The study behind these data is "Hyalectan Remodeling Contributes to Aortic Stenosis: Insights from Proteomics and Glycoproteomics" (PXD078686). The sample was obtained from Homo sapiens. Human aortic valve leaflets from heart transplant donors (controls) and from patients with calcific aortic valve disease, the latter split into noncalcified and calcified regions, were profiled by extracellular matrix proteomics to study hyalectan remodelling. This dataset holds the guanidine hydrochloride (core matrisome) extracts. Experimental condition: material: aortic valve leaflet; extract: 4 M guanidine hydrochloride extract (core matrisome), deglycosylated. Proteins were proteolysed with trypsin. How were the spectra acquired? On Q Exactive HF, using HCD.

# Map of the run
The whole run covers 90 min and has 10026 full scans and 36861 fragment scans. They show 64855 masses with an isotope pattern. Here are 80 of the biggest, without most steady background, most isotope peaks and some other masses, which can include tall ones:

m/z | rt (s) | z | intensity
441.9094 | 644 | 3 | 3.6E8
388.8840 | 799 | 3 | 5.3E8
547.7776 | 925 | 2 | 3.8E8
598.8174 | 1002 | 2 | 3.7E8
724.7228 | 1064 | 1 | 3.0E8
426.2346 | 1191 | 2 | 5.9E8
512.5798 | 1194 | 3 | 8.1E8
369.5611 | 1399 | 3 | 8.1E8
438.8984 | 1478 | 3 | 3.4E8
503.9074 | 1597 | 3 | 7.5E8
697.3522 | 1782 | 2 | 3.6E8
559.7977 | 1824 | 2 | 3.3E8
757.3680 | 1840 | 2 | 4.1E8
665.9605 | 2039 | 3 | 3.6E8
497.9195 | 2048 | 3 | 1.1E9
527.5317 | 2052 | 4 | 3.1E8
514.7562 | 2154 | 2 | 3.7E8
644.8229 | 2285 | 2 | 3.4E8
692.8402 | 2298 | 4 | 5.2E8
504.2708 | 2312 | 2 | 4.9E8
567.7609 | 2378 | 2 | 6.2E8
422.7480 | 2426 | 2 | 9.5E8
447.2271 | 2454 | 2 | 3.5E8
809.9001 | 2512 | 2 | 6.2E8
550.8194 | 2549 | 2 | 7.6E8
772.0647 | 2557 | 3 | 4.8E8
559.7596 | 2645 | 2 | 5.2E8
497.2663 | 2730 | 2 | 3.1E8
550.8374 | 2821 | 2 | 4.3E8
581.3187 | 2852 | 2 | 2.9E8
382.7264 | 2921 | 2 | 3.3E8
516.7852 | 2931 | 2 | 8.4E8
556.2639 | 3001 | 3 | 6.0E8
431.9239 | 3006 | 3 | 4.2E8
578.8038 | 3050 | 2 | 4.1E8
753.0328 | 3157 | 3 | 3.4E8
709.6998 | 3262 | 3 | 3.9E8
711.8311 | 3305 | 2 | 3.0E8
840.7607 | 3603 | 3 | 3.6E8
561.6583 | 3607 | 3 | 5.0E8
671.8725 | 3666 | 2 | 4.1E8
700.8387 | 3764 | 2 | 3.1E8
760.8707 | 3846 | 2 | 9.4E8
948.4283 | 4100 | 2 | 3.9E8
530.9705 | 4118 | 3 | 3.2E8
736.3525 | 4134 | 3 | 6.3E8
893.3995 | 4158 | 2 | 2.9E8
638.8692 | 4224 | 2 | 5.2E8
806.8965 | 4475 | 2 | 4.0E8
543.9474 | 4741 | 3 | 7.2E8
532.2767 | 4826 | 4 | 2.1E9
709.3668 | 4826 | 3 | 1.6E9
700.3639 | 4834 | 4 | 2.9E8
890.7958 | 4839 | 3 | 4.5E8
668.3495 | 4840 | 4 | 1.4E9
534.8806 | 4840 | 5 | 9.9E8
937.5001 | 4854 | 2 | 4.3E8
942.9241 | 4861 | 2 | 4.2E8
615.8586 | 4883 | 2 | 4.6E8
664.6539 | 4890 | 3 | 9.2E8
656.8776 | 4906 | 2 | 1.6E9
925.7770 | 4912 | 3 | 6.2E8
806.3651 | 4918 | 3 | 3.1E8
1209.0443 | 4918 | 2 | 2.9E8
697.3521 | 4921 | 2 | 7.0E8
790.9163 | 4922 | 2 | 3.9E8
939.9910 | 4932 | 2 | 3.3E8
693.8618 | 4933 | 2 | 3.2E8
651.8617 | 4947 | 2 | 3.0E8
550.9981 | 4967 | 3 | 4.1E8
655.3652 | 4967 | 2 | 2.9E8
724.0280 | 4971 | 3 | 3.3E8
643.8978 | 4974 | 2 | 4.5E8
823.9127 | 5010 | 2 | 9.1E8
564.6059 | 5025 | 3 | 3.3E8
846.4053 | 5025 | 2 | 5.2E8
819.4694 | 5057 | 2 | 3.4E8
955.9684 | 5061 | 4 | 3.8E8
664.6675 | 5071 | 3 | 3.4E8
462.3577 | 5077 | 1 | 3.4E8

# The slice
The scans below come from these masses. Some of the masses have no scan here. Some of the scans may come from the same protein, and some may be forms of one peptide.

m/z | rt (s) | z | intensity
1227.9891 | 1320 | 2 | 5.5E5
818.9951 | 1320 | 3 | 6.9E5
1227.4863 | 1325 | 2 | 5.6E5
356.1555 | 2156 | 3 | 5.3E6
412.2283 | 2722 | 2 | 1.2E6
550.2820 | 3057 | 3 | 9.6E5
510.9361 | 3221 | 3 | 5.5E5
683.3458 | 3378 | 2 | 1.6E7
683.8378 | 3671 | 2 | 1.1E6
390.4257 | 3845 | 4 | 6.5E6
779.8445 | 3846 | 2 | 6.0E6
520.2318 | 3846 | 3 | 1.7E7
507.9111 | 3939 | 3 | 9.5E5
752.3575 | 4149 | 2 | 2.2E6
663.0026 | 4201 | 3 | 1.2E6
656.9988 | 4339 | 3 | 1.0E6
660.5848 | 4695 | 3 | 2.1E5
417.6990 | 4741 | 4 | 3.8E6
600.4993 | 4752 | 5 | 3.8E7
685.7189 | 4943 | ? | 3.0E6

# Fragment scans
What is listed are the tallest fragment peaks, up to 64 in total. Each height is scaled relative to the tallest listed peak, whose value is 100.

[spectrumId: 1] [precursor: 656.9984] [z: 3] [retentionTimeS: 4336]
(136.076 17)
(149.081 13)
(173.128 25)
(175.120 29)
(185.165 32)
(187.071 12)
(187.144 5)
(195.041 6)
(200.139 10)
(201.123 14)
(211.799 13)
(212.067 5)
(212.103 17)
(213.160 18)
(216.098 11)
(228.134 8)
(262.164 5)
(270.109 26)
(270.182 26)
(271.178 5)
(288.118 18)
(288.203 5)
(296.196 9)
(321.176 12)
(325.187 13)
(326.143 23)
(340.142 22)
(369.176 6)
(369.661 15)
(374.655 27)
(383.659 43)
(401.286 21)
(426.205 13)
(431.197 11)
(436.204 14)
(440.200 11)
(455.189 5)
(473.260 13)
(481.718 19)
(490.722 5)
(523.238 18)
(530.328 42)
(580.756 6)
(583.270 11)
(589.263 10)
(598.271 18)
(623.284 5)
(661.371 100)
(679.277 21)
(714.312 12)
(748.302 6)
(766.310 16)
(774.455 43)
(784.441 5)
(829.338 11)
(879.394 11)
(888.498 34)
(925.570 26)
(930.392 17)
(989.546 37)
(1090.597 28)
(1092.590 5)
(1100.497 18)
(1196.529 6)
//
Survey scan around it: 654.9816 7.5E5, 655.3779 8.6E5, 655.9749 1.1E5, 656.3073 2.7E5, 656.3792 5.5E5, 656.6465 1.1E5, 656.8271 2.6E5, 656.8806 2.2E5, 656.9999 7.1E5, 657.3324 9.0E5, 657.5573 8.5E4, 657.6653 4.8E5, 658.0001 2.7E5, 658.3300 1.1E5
Peptide matches: {"N(-17.03)NKDSHSLTTNIMEILR": "less likely", "NN(-17.03)KDSHSLTTNIMEILR": "less likely"}
The fragments leave the site open.
Source protein: Fibrinogen alpha chain (FGA, P02671), if the peptide is right
Marked peaks under the best match:
| m/z | ion |
|---|---|
| 175.120 | y1 |
| 288.203 | y2 |
| 401.286 | y3 |
| 530.328 | y4 |
| 661.371 | y5 |
| 774.455 | y6 |
| 888.498 | y7 |
| 989.546 | y8 |
| 1090.597 | y9 |
| 212.067 | b2 |
| 455.189 | b4 |
| 679.277 | b6 |
| 340.142 | b6 2+ |
| 766.310 | b7 |
| 383.659 | b7 2+ |
| 879.394 | b8 |
| 440.200 | b8 2+ |
| 490.722 | b9 2+ |
| 598.271 | b11 2+ |
| 271.178 | y2-NH3 |
| 195.041 | b2-NH3 |
| 748.302 | b7-H2O |
| 374.655 | b7-H2O 2+ |
| 431.197 | b8-H2O 2+ |
| 481.718 | b9-H2O 2+ |
| 589.263 | b11-H2O 2+ |
| 173.128 | internal SL-CO |
| 200.139 | internal NI-CO |
| 201.123 | internal SL |
| 216.098 | internal TN |
| 228.134 | internal NI |

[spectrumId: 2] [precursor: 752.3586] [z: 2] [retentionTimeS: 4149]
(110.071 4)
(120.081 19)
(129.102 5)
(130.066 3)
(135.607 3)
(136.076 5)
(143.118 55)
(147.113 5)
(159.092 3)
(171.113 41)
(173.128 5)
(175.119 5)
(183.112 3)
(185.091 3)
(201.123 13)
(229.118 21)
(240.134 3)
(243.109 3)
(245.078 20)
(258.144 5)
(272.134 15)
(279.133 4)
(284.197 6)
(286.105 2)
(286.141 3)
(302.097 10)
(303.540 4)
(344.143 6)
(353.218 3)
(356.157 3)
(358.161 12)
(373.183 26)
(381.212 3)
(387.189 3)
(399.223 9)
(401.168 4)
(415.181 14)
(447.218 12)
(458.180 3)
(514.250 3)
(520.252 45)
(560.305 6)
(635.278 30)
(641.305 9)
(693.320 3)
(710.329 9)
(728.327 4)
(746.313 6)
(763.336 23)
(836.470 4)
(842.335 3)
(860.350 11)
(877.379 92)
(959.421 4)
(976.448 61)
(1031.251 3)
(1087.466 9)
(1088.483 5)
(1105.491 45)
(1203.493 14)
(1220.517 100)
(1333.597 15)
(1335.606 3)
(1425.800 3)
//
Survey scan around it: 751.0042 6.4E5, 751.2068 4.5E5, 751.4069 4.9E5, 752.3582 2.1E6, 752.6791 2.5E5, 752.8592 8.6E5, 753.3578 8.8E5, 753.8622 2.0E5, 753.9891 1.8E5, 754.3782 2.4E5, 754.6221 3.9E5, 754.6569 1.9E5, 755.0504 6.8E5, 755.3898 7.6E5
Peptide matches: {"GLIDEVNQDFTN(-17.03)R": "more likely than not"}
Source protein: Fibrinogen alpha chain (FGA, P02671), if the peptide is right
Marked peaks:
| m/z | ion |
|---|---|
| 175.119 | y1 |
| 272.134 | y2 |
| 373.183 | y3 |
| 520.252 | y4 |
| 635.278 | y5 |
| 763.336 | y6 |
| 877.379 | y7 |
| 976.448 | y8 |
| 1105.491 | y9 |
| 1220.517 | y10 |
| 1333.597 | y11 |
| 171.113 | b2 |
| 284.197 | b3 |
| 399.223 | b4 |
| 356.157 | y3-NH3 |
| 746.313 | y6-NH3 |
| 860.350 | y7-NH3 |
| 959.421 | y8-NH3 |
| 1203.493 | y10-NH3 |
| 381.212 | b4-H2O |
| 143.118 | a2 |
| 201.123 | internal ID-CO |
| 229.118 | internal ID |
| 243.109 | internal NQ |
| 245.078 | internal DE |
| 344.143 | internal DEV |
| 358.161 | internal IDE |
| 120.081 | immonium F |

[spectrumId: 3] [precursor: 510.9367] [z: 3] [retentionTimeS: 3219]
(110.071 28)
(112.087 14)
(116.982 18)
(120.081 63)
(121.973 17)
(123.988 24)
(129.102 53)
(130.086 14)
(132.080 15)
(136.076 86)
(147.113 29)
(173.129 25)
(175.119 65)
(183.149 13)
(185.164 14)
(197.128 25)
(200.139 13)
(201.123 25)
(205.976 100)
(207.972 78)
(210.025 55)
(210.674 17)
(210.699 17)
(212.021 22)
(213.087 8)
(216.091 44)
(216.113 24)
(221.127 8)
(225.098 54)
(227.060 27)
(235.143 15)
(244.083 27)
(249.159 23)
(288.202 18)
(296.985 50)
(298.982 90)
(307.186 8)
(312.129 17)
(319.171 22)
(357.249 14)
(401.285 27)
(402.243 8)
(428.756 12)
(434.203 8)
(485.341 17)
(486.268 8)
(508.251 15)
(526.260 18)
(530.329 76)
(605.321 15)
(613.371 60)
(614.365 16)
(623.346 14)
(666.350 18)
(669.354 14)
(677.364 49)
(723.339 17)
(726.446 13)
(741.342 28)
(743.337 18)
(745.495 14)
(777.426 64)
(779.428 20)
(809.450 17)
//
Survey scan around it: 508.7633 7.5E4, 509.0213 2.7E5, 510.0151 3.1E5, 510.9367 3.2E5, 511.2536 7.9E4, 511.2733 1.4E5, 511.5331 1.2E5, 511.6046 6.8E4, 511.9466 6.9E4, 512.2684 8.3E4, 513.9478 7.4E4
Peptide matches: {"SHSLTTNIM(+15.99)EILR": "almost certain"}
Source protein: Fibrinogen alpha chain (FGA, P02671)
Marked peaks:
| m/z | ion |
|---|---|
| 175.119 | y1 |
| 288.202 | y2 |
| 401.285 | y3 |
| 530.329 | y4 |
| 677.364 | y5 |
| 225.098 | b2 |
| 312.129 | b3 |
| 526.260 | b5 |
| 741.342 | b7 |
| 726.446 | y6-CH4SO |
| 508.251 | b5-H2O |
| 723.339 | b7-H2O |
| 110.071 | immonium H |
| 112.087 | immonium R-NH3 |

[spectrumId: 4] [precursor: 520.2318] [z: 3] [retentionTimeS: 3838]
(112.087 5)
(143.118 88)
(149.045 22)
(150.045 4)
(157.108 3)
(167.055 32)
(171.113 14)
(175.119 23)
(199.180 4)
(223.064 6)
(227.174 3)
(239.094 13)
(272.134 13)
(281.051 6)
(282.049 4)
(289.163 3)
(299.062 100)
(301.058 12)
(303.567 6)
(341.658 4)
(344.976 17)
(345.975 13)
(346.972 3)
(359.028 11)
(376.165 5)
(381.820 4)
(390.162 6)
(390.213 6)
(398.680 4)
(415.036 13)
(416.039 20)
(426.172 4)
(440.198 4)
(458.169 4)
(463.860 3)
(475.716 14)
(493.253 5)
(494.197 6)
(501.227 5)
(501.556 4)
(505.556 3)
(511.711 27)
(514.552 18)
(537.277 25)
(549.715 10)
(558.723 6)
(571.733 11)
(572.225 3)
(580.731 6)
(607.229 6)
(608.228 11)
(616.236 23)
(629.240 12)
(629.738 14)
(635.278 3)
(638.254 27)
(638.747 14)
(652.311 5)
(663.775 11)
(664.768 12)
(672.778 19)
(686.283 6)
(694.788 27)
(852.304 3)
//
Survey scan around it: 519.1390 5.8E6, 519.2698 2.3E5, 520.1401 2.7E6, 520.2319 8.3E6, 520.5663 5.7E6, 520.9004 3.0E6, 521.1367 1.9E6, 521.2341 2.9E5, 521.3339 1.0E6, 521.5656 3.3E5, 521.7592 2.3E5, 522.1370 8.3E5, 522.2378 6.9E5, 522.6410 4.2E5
Peptide matches: {"GLIDEVNQDFTNR + a calcium ion in place of two protons (+37.947 Da) (site open)": "highly likely"}
Source protein: Fibrinogen alpha chain (FGA, P02671)
Marked peaks:
| m/z | ion |
|---|---|
| 175.119 | y1 |
| 289.163 | y2 |
| 390.213 | y3 |
| 537.277 | y4 |
| 652.311 | y5 |
| 580.731 | y9 2+ |
| 638.254 | y10 2+ |
| 694.788 | y11 2+ |
| 501.227 | y12 3+ |
| 171.113 | b2 |
| 157.108 | y1-H2O |
| 272.134 | y2-NH3 |
| 635.278 | y5-NH3 |
| 571.733 | y9-H2O 2+ |
| 572.225 | y9-NH3 2+ |
| 629.240 | y10-H2O 2+ |
| 629.738 | y10-NH3 2+ |
| 686.283 | y11-NH3 2+ |
| 143.118 | a2 |
| 514.552 | precursor-NH3 3+ |
| 112.087 | immonium R-NH3 |

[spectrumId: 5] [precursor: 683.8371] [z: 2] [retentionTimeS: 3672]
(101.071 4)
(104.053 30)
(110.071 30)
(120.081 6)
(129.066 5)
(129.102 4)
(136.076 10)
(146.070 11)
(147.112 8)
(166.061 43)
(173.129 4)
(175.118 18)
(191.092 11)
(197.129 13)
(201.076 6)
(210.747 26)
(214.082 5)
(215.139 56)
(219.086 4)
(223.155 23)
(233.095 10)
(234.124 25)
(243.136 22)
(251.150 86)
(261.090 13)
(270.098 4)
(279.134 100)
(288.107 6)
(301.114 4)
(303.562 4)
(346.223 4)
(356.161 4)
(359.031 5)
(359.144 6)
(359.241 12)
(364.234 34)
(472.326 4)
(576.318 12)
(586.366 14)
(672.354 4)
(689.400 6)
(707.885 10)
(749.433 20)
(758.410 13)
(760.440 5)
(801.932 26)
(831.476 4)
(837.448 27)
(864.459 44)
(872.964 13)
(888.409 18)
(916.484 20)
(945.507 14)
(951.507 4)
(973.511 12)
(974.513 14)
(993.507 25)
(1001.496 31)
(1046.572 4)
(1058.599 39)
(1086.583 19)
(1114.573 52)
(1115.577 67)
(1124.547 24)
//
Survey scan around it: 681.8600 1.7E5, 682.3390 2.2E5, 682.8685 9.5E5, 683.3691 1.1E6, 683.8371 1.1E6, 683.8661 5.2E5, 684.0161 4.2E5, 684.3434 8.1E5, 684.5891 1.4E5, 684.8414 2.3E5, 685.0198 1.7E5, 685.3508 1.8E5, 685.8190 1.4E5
Peptide matches: {"EIMEN(+0.98)YNIALR": "almost certain"}
Source protein: Complement factor H (CFH, P08603) (or a close relative)
Marked peaks:
| m/z | ion |
|---|---|
| 175.118 | y1 |
| 359.241 | y3 |
| 472.326 | y4 |
| 586.366 | y5 |
| 749.433 | y6 |
| 864.459 | y7 |
| 993.507 | y8 |
| 1124.547 | y9 |
| 243.136 | b2 |
| 356.161 | b3-H2O |
| 215.139 | a2 |
| 104.053 | immonium M |
| 136.076 | immonium Y |

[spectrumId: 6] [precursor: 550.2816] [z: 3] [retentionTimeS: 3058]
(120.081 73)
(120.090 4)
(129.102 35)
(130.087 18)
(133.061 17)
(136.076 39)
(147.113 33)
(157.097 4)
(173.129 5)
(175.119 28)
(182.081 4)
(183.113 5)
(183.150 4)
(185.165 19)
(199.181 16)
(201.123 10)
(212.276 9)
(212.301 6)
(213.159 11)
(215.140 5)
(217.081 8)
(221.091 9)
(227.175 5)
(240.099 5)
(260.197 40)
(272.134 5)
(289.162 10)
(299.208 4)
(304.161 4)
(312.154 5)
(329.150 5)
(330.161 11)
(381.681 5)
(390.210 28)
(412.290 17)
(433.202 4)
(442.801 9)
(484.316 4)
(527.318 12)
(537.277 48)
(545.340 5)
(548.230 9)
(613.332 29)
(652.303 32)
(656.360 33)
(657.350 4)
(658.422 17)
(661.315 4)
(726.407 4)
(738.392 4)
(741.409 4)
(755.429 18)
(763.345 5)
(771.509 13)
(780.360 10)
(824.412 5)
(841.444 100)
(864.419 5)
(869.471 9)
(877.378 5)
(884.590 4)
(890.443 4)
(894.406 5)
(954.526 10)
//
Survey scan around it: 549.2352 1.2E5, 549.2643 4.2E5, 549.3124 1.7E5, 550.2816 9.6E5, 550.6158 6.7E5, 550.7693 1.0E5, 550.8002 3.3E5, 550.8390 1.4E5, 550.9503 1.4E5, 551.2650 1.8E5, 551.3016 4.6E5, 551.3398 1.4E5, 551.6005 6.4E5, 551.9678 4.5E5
Compared with scan 4, the neutral mass is about 90.15 Da heavier. Shared peaks include that scan's y1, y2, y3, y4 and y5.
Peptide matches: {"KGLIDEVNQDFTNR": "almost certain"}
Source protein: Fibrinogen alpha chain (FGA, P02671)
Marked peaks:
| m/z | ion |
|---|---|
| 175.119 | y1 |
| 289.162 | y2 |
| 390.210 | y3 |
| 537.277 | y4 |
| 652.303 | y5 |
| 780.360 | y6 |
| 894.406 | y7 |
| 299.208 | b3 |
| 412.290 | b4 |
| 527.318 | b5 |
| 656.360 | b6 |
| 755.429 | b7 |
| 869.471 | b8 |
| 272.134 | y2-NH3 |
| 381.681 | y6-H2O 2+ |
| 877.378 | y7-NH3 |
| 120.081 | immonium F |

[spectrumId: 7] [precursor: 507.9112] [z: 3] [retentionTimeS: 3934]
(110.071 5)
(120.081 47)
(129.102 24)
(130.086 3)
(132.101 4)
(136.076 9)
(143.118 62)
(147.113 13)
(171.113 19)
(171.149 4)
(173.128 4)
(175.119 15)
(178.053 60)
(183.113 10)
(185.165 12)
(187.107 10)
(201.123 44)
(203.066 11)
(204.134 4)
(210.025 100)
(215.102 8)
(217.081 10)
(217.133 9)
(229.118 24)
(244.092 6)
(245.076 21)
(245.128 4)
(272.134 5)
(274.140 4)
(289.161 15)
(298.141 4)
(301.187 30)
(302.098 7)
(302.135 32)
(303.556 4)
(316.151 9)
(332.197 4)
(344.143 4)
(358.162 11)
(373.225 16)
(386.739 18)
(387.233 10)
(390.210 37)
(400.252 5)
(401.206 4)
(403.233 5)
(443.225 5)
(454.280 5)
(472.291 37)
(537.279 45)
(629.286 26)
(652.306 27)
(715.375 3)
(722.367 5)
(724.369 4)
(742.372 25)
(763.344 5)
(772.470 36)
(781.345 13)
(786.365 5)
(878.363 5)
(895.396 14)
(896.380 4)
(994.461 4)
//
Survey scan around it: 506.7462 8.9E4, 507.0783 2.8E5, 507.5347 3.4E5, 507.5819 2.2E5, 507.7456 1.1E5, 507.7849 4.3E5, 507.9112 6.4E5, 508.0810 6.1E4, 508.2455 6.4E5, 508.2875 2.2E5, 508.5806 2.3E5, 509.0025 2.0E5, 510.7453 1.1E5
Compared with scan 4, the neutral mass is about 36.96 Da lighter. Shared peaks include that scan's b2, y1, y2, y3, y4 and y5.
Peptide matches: {"GLIDEVNQ(+0.98)DFTNR": "more likely than not", "GLIDEVN(+0.98)QDFTNR": "less likely"}
The fragments leave the site open.
Source protein: Fibrinogen alpha chain (FGA, P02671)
Marked peaks under the best match:
| m/z | ion |
|---|---|
| 175.119 | y1 |
| 289.161 | y2 |
| 390.210 | y3 |
| 537.279 | y4 |
| 652.306 | y5 |
| 781.345 | y6 |
| 895.396 | y7 |
| 994.461 | y8 |
| 171.113 | b2 |
| 272.134 | y2-NH3 |
| 763.344 | y6-H2O |
| 878.363 | y7-NH3 |
| 143.118 | a2 |
| 344.143 | internal DEV |
| 358.162 | internal IDE |
| 120.081 | immonium F |

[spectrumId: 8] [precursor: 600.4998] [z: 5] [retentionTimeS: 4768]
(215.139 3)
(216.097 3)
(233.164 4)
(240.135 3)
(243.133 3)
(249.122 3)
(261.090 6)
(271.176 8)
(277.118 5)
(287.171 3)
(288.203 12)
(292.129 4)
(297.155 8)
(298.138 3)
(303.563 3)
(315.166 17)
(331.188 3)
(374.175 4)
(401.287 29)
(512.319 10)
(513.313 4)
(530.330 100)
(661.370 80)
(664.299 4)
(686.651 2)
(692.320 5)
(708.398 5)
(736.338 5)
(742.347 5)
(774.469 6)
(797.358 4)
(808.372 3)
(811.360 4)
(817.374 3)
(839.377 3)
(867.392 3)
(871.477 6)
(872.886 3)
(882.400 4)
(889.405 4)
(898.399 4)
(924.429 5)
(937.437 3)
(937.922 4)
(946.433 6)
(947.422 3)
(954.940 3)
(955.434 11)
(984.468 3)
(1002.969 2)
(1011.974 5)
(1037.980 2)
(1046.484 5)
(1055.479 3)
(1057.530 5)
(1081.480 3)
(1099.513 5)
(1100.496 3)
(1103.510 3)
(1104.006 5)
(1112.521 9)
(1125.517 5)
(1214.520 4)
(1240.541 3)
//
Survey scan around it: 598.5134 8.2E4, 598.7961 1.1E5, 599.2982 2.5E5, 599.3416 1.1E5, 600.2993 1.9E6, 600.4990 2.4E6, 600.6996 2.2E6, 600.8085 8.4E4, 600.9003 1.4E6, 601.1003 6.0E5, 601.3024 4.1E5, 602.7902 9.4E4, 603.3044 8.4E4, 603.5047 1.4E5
Peptide matches: {"NSLFEYQKN(+0.98)NKDSHSLTTNIMEILR picked at isotope +2": "about even", "NSLFEYQKNN(+0.98)KDSHSLTTNIMEILR picked at isotope +2": "less likely", "NSLFEYQKNNKDSHSLTTN(+0.98)IMEILR picked at isotope +2": "less likely"}
Source protein: Fibrinogen alpha chain (FGA, P02671)
Marked peaks under the best match:
| m/z | ion |
|---|---|
| 288.203 | y2 |
| 401.287 | y3 |
| 530.330 | y4 |
| 661.370 | y5 |
| 331.188 | y5 2+ |
| 315.166 | b3 |
| 882.400 | b7 |
| 1125.517 | b9 |
| 271.176 | y2-NH3 |
| 512.319 | y4-H2O |
| 871.477 | y7-NH3 |
| 297.155 | b3-H2O |
| 298.138 | b3-NH3 |
| 1046.484 | b18-NH3 2+ |
| 1103.510 | b19-NH3 2+ |
| 287.171 | a3 |
| 215.139 | internal LT |
| 216.097 | internal TN |
| 243.133 | internal EI |
| 249.122 | internal FE-CO |
| 261.090 | internal ME |
| 277.118 | internal FE |
| 292.129 | internal YQ |
| 374.175 | internal IME |
| 1104.006 | b19-NH3 2+ M+1 |

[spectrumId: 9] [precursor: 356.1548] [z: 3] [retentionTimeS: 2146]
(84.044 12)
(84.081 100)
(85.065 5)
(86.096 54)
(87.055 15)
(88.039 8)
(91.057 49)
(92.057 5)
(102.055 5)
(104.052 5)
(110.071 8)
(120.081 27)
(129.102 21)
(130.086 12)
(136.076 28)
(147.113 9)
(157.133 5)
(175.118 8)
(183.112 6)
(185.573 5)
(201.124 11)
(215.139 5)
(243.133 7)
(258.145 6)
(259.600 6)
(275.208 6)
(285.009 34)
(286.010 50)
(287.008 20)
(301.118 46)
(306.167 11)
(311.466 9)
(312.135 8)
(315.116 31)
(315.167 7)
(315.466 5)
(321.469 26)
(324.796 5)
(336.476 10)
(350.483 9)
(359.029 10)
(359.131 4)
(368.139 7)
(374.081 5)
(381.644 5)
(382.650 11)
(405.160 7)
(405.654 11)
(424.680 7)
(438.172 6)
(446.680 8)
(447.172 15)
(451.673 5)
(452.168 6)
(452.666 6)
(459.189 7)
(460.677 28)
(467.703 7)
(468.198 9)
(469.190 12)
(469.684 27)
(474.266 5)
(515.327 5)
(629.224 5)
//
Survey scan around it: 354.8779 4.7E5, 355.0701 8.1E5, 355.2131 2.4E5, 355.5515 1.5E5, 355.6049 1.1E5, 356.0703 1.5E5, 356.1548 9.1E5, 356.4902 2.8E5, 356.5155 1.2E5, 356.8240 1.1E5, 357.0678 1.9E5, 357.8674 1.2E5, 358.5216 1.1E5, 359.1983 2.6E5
Peptide matches: no reliable match

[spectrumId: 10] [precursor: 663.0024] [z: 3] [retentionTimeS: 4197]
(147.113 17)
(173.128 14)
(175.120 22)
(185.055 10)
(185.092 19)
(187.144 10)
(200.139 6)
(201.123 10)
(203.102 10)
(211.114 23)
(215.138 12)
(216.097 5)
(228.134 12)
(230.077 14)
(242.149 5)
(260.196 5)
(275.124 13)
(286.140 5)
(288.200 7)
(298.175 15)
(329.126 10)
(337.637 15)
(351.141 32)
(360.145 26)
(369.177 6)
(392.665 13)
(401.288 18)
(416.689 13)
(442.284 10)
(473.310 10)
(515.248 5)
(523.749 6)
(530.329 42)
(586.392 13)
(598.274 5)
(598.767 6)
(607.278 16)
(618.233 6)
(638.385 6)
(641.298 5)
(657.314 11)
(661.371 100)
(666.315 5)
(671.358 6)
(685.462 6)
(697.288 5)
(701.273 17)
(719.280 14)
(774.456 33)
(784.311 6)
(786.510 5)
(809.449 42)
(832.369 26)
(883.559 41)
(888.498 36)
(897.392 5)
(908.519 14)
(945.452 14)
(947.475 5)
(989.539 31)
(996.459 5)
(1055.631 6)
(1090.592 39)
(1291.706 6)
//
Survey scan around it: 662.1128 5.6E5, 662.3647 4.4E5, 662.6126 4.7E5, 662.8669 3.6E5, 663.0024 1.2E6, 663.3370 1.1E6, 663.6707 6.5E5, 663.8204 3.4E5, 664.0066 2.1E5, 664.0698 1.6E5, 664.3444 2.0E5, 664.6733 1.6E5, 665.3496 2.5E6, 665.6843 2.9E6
Relative to scan 3, this peptide measures about 456.20 Da heavier. The peaks in common include scan 3's y1, y2, y3 and y4.
Peptide matches: {"NN(+0.98)KDSHSLTTNIMEILR": "about even", "N(+0.98)NKDSHSLTTNIMEILR": "about even"}
The fragments leave the site open.
Source protein: Fibrinogen alpha chain (FGA, P02671)
Marked peaks under the best match:
| m/z | ion |
|---|---|
| 175.120 | y1 |
| 288.200 | y2 |
| 401.288 | y3 |
| 530.329 | y4 |
| 661.371 | y5 |
| 774.456 | y6 |
| 888.498 | y7 |
| 989.539 | y8 |
| 1090.592 | y9 |
| 230.077 | b2 |
| 697.288 | b6 |
| 784.311 | b7 |
| 392.665 | b7 2+ |
| 897.392 | b8 |
| 607.278 | b11 2+ |
| 598.274 | b11-H2O 2+ |
| 598.767 | b11-NH3 2+ |
| 657.314 | precursor-NH3 3+ |
| 173.128 | internal SL-CO |
| 185.092 | internal TT-H2O |
| 187.144 | internal LT-CO |
| 200.139 | internal NI-CO |
| 201.123 | internal SL |
| 203.102 | internal TT |
| 215.138 | internal LT |
| 216.097 | internal TN |
| 228.134 | internal NI |

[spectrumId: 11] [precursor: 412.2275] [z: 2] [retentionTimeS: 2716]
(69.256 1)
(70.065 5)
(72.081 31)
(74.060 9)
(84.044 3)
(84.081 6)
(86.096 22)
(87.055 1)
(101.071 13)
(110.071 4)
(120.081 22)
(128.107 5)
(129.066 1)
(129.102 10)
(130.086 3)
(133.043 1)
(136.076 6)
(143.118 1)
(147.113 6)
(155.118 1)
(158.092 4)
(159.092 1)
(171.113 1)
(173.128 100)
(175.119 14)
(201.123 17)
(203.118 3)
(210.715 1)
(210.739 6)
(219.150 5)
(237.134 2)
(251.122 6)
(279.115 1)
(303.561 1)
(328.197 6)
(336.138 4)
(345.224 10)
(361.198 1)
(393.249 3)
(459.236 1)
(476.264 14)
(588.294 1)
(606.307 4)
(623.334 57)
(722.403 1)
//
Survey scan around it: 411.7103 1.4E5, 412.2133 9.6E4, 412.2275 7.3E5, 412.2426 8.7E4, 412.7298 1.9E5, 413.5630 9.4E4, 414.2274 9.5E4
Peptide matches: {"SIFMGLR": "almost certain"}
Source protein: Transcription factor RFX3 (RFX3, P48380)
Marked peaks:
| m/z | ion |
|---|---|
| 175.119 | y1 |
| 345.224 | y3 |
| 476.264 | y4 |
| 623.334 | y5 |
| 201.123 | b2 |
| 158.092 | y1-NH3 |
| 328.197 | y3-NH3 |
| 459.236 | y4-NH3 |
| 606.307 | y5-NH3 |
| 173.128 | a2 |
| 143.118 | internal GL-CO |
| 171.113 | internal GL |
| 251.122 | internal FM-CO |
| 279.115 | internal FM |
| 336.138 | internal FMG |
| 86.096 | immonium L/I |
| 120.081 | immonium F |

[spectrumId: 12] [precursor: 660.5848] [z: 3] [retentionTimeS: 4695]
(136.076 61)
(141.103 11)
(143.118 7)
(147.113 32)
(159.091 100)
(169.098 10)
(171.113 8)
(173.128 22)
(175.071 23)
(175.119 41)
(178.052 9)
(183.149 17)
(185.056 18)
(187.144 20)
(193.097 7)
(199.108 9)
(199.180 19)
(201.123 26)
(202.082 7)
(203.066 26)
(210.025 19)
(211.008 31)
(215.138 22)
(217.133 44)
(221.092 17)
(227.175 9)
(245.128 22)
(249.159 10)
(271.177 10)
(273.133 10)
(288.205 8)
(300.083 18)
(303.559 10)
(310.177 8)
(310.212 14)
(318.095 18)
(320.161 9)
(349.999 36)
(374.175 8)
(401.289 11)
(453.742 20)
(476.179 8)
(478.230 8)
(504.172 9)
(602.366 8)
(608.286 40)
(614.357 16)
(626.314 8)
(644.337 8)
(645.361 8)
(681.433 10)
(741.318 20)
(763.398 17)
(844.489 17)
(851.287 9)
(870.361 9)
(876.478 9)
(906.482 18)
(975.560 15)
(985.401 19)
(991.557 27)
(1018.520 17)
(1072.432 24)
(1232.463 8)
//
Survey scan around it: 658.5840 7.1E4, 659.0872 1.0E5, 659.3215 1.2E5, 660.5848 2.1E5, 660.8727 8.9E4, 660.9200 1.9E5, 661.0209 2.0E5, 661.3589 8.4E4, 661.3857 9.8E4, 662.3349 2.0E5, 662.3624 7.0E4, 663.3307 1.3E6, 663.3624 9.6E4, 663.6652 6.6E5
Peptide matches: {"DSDWPFC(+57.02)SDEDW(+15.99)NYK": "more likely than not"}
Source protein: Fibrinogen alpha chain (FGA, P02671), if the peptide is right
Marked peaks:
| m/z | ion |
|---|---|
| 147.113 | y1 |
| 310.177 | y2 |
| 741.318 | y5 |
| 870.361 | y6 |
| 985.401 | y7 |
| 1072.432 | y8 |
| 1232.463 | y9 |
| 203.066 | b2 |
| 318.095 | b3 |
| 504.172 | b4 |
| 608.286 | y4-H2O |
| 185.056 | b2-H2O |
| 300.083 | b3-H2O |
| 175.071 | a2 |
| 476.179 | a4 |
| 136.076 | immonium Y |
| 159.091 | immonium W |

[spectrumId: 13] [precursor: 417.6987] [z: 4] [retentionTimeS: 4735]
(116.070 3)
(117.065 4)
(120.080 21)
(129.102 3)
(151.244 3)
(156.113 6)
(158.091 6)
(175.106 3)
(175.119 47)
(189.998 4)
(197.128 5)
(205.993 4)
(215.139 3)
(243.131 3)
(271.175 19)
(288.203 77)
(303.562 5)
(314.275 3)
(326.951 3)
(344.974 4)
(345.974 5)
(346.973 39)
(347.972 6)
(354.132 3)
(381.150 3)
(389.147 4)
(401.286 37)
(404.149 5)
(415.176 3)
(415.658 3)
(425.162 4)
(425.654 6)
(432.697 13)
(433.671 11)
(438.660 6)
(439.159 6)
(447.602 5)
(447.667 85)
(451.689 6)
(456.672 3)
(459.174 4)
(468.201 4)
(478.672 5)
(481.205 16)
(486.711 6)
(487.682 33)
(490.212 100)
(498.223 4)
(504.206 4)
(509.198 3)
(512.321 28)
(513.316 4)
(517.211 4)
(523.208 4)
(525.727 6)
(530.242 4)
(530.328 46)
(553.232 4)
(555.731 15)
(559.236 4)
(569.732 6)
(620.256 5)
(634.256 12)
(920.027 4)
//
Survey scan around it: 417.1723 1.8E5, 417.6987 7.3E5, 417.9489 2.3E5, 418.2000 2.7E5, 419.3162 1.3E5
Peptide matches: {"DSHSLTTNIMEILR + a calcium ion in place of two protons (+37.947 Da) (site open)": "about even"}
Source protein: Fibrinogen alpha chain (FGA, P02671), if the peptide is right
Marked peaks:
| m/z | ion |
|---|---|
| 175.119 | y1 |
| 288.203 | y2 |
| 401.286 | y3 |
| 530.328 | y4 |
| 447.667 | b8 2+ |
| 504.206 | b9 2+ |
| 569.732 | b10 2+ |
| 634.256 | b11 2+ |
| 158.091 | y1-NH3 |
| 271.175 | y2-NH3 |
| 512.321 | y4-H2O |
| 438.660 | b8-H2O 2+ |
| 439.159 | b8-NH3 2+ |
| 197.128 | internal LT-H2O |
| 215.139 | internal LT |

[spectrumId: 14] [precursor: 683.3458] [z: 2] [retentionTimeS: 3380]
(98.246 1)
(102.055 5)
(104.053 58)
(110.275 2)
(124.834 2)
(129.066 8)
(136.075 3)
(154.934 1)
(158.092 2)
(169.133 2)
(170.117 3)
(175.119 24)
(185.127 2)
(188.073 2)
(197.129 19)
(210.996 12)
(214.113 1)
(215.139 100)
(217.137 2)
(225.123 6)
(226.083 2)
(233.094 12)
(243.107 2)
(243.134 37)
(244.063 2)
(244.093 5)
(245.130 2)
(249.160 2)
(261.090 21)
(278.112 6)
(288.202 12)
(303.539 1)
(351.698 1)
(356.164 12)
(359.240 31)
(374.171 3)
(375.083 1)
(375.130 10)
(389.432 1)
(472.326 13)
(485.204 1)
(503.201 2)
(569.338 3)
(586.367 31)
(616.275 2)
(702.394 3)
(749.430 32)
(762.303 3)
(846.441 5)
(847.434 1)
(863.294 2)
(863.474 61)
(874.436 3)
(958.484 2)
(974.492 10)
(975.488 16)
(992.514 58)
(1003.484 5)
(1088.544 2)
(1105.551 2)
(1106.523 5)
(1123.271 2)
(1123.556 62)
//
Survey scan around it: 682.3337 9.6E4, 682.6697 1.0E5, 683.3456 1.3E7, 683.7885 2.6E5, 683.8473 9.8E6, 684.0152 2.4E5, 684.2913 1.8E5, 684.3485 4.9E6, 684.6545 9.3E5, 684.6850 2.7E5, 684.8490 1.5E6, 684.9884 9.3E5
Against scan 5, the neutral mass is about 0.98 Da lighter. Recurring here: that scan's b2, y1, y3, y4, y5 and y6. Shifted by that mass: that scan's y7 to 863.474, y8 to 992.514, y9 to 1123.556.
Peptide matches: {"EIMENYNIALR": "almost certain"}
Source protein: Complement factor H (CFH, P08603) (or a close relative)
Marked peaks:
| m/z | ion |
|---|---|
| 175.119 | y1 |
| 288.202 | y2 |
| 359.240 | y3 |
| 472.326 | y4 |
| 586.367 | y5 |
| 749.430 | y6 |
| 863.474 | y7 |
| 992.514 | y8 |
| 1123.556 | y9 |
| 243.134 | b2 |
| 374.171 | b3 |
| 158.092 | y1-NH3 |
| 569.338 | y5-NH3 |
| 846.441 | y7-NH3 |
| 975.488 | y8-NH3 |
| 1105.551 | y9-H2O |
| 1106.523 | y9-NH3 |
| 225.123 | b2-H2O |
| 356.164 | b3-H2O |
| 485.204 | b4-H2O |
| 102.055 | a1 |
| 215.139 | a2 |
| 185.127 | internal IA |
| 217.137 | internal IM-CO |
| 226.083 | internal EN-H2O |
| 233.094 | internal ME-CO |
| 244.093 | internal EN |
| 245.130 | internal IM |
| 261.090 | internal ME |
| 278.112 | internal NY |
| 104.053 | immonium M |
| 136.075 | immonium Y |

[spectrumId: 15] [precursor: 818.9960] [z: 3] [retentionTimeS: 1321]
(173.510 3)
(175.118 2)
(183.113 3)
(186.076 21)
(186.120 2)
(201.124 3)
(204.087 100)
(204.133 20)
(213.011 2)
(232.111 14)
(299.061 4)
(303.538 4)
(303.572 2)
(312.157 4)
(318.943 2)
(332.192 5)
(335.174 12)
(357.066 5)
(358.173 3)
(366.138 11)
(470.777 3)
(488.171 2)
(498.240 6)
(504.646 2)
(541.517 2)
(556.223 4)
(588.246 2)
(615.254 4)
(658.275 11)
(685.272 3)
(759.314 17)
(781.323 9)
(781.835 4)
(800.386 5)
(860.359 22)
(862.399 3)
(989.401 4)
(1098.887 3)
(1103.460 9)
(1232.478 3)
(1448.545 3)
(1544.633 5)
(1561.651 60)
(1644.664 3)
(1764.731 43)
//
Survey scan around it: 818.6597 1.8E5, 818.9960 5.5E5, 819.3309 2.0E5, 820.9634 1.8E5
Peptide matches: {"ISEEN(+892.32)ETTC(+57.02)YMGK picked at isotope +1": "highly likely"}
Source protein: Complement factor H (CFH, P08603)
Marked peaks:
| m/z | ion |
|---|---|
| 204.133 | y2 |
| 335.174 | y3 |
| 498.240 | y4 |
| 658.275 | y5 |
| 759.314 | y6 |
| 860.359 | y7 |
| 989.401 | y8 |
| 1103.460 | y9 |
| 1232.478 | y10 |
| 1448.545 | y12 |
| 201.124 | b2 |
| 183.113 | b2-H2O |
| 312.157 | b3-H2O |
| 556.223 | b5-NH3 |
| 685.272 | b6-NH3 |
| 186.076 | oxonium HexNAc-H2O |
| 204.087 | oxonium HexNAc |
| 366.138 | oxonium HexHexNAc |
| 781.323 | Y0 2+ |
| 1561.651 | Y0 |
| 1764.731 | Y1 |

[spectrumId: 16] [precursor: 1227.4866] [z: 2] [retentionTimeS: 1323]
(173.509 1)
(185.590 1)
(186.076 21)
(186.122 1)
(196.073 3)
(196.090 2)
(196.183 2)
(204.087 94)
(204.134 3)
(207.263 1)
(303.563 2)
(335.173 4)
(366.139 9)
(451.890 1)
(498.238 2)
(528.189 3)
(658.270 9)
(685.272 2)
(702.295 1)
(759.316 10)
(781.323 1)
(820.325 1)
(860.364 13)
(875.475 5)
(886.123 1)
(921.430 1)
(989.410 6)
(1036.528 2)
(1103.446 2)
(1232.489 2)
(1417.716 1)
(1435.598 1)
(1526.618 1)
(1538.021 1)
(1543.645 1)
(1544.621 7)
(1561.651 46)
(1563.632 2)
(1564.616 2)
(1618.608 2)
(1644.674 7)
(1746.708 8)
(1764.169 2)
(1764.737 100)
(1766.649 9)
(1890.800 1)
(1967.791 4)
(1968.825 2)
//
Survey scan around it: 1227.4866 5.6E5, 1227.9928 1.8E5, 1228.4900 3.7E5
Peptide matches: {"ISEEN(+892.32)ETTC(+57.02)YMGK": "highly likely"}
Source protein: Complement factor H (CFH, P08603)
Marked peaks:
| m/z | ion |
|---|---|
| 204.134 | y2 |
| 335.173 | y3 |
| 498.238 | y4 |
| 658.270 | y5 |
| 759.316 | y6 |
| 860.364 | y7 |
| 989.410 | y8 |
| 1103.446 | y9 |
| 1232.489 | y10 |
| 702.295 | b6 |
| 186.122 | y2-H2O |
| 685.272 | b6-NH3 |
| 186.076 | oxonium HexNAc-H2O |
| 204.087 | oxonium HexNAc |
| 366.139 | oxonium HexHexNAc |
| 528.189 | oxonium Hex2HexNAc |
| 781.323 | Y0 2+ |
| 1561.651 | Y0 |
| 1764.737 | Y1 |
| 1967.791 | Y2 |

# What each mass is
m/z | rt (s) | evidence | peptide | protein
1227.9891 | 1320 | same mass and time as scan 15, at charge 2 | ISEEN(+892.32)ETTC(+57.02)YMGK picked at isotope +1 | CFH
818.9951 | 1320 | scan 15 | ISEEN(+892.32)ETTC(+57.02)YMGK picked at isotope +1 | CFH
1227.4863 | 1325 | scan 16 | ISEEN(+892.32)ETTC(+57.02)YMGK | CFH
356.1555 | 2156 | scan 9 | no label | -
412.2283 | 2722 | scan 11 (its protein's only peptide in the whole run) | SIFMGLR | RFX3 (rests on one peptide)
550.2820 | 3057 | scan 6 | KGLIDEVNQDFTNR | FGA
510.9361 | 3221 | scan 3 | SHSLTTNIM(+15.99)EILR | FGA
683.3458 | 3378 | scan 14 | EIMENYNIALR | CFH (or a close relative)
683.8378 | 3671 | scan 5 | EIMEN(+0.98)YNIALR | CFH (or a close relative)
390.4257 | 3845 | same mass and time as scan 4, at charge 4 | GLIDEVNQDFTNR + a calcium ion in place of two protons (+37.947 Da) (site open) | FGA
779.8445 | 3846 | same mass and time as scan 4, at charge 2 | GLIDEVNQDFTNR with a calcium ion in place of two protons (+37.947 Da); the site is not settled | FGA
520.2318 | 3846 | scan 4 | GLIDEVNQDFTNR + a calcium ion in place of two protons (+37.947 Da) (site open) | FGA
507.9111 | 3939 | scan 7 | GLIDEVNQ(+0.98)DFTNR (site uncertain) | FGA
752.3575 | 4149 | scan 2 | GLIDEVNQDFTN(-17.03)R (uncertain) | FGA, if the peptide is right
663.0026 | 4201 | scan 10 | NN(+0.98)KDSHSLTTNIMEILR (site uncertain) | FGA
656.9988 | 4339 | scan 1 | N(-17.03)NKDSHSLTTNIMEILR (only a guess) | FGA, if the peptide is right
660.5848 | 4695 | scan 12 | DSDWPFC(+57.02)SDEDW(+15.99)NYK (uncertain) | FGA, if the peptide is right
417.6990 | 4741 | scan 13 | DSHSLTTNIMEILR and a calcium ion in place of two protons (+37.947 Da), position not fixed by the fragments (only a guess) | FGA, if the peptide is right
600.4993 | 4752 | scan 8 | NSLFEYQKN(+0.98)NKDSHSLTTNIMEILR picked at isotope +2 (uncertain) | FGA
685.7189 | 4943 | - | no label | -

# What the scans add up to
- Scans 3, 4, 6, 7, 8 and 10: 5 peptides of Fibrinogen alpha chain (FGA, P02671). These scans cover residues 71-84 and 90-114 of its 866 residues. Scans 1, 2, 12 and 13 may belong here too.
- Scans 5, 14, 15 and 16: 2 peptides of Complement factor H (CFH, P08603). These scans cover residues 907-919 and 1172-1182 of its 1231 residues. 1 of the peptides could also come from a close relative.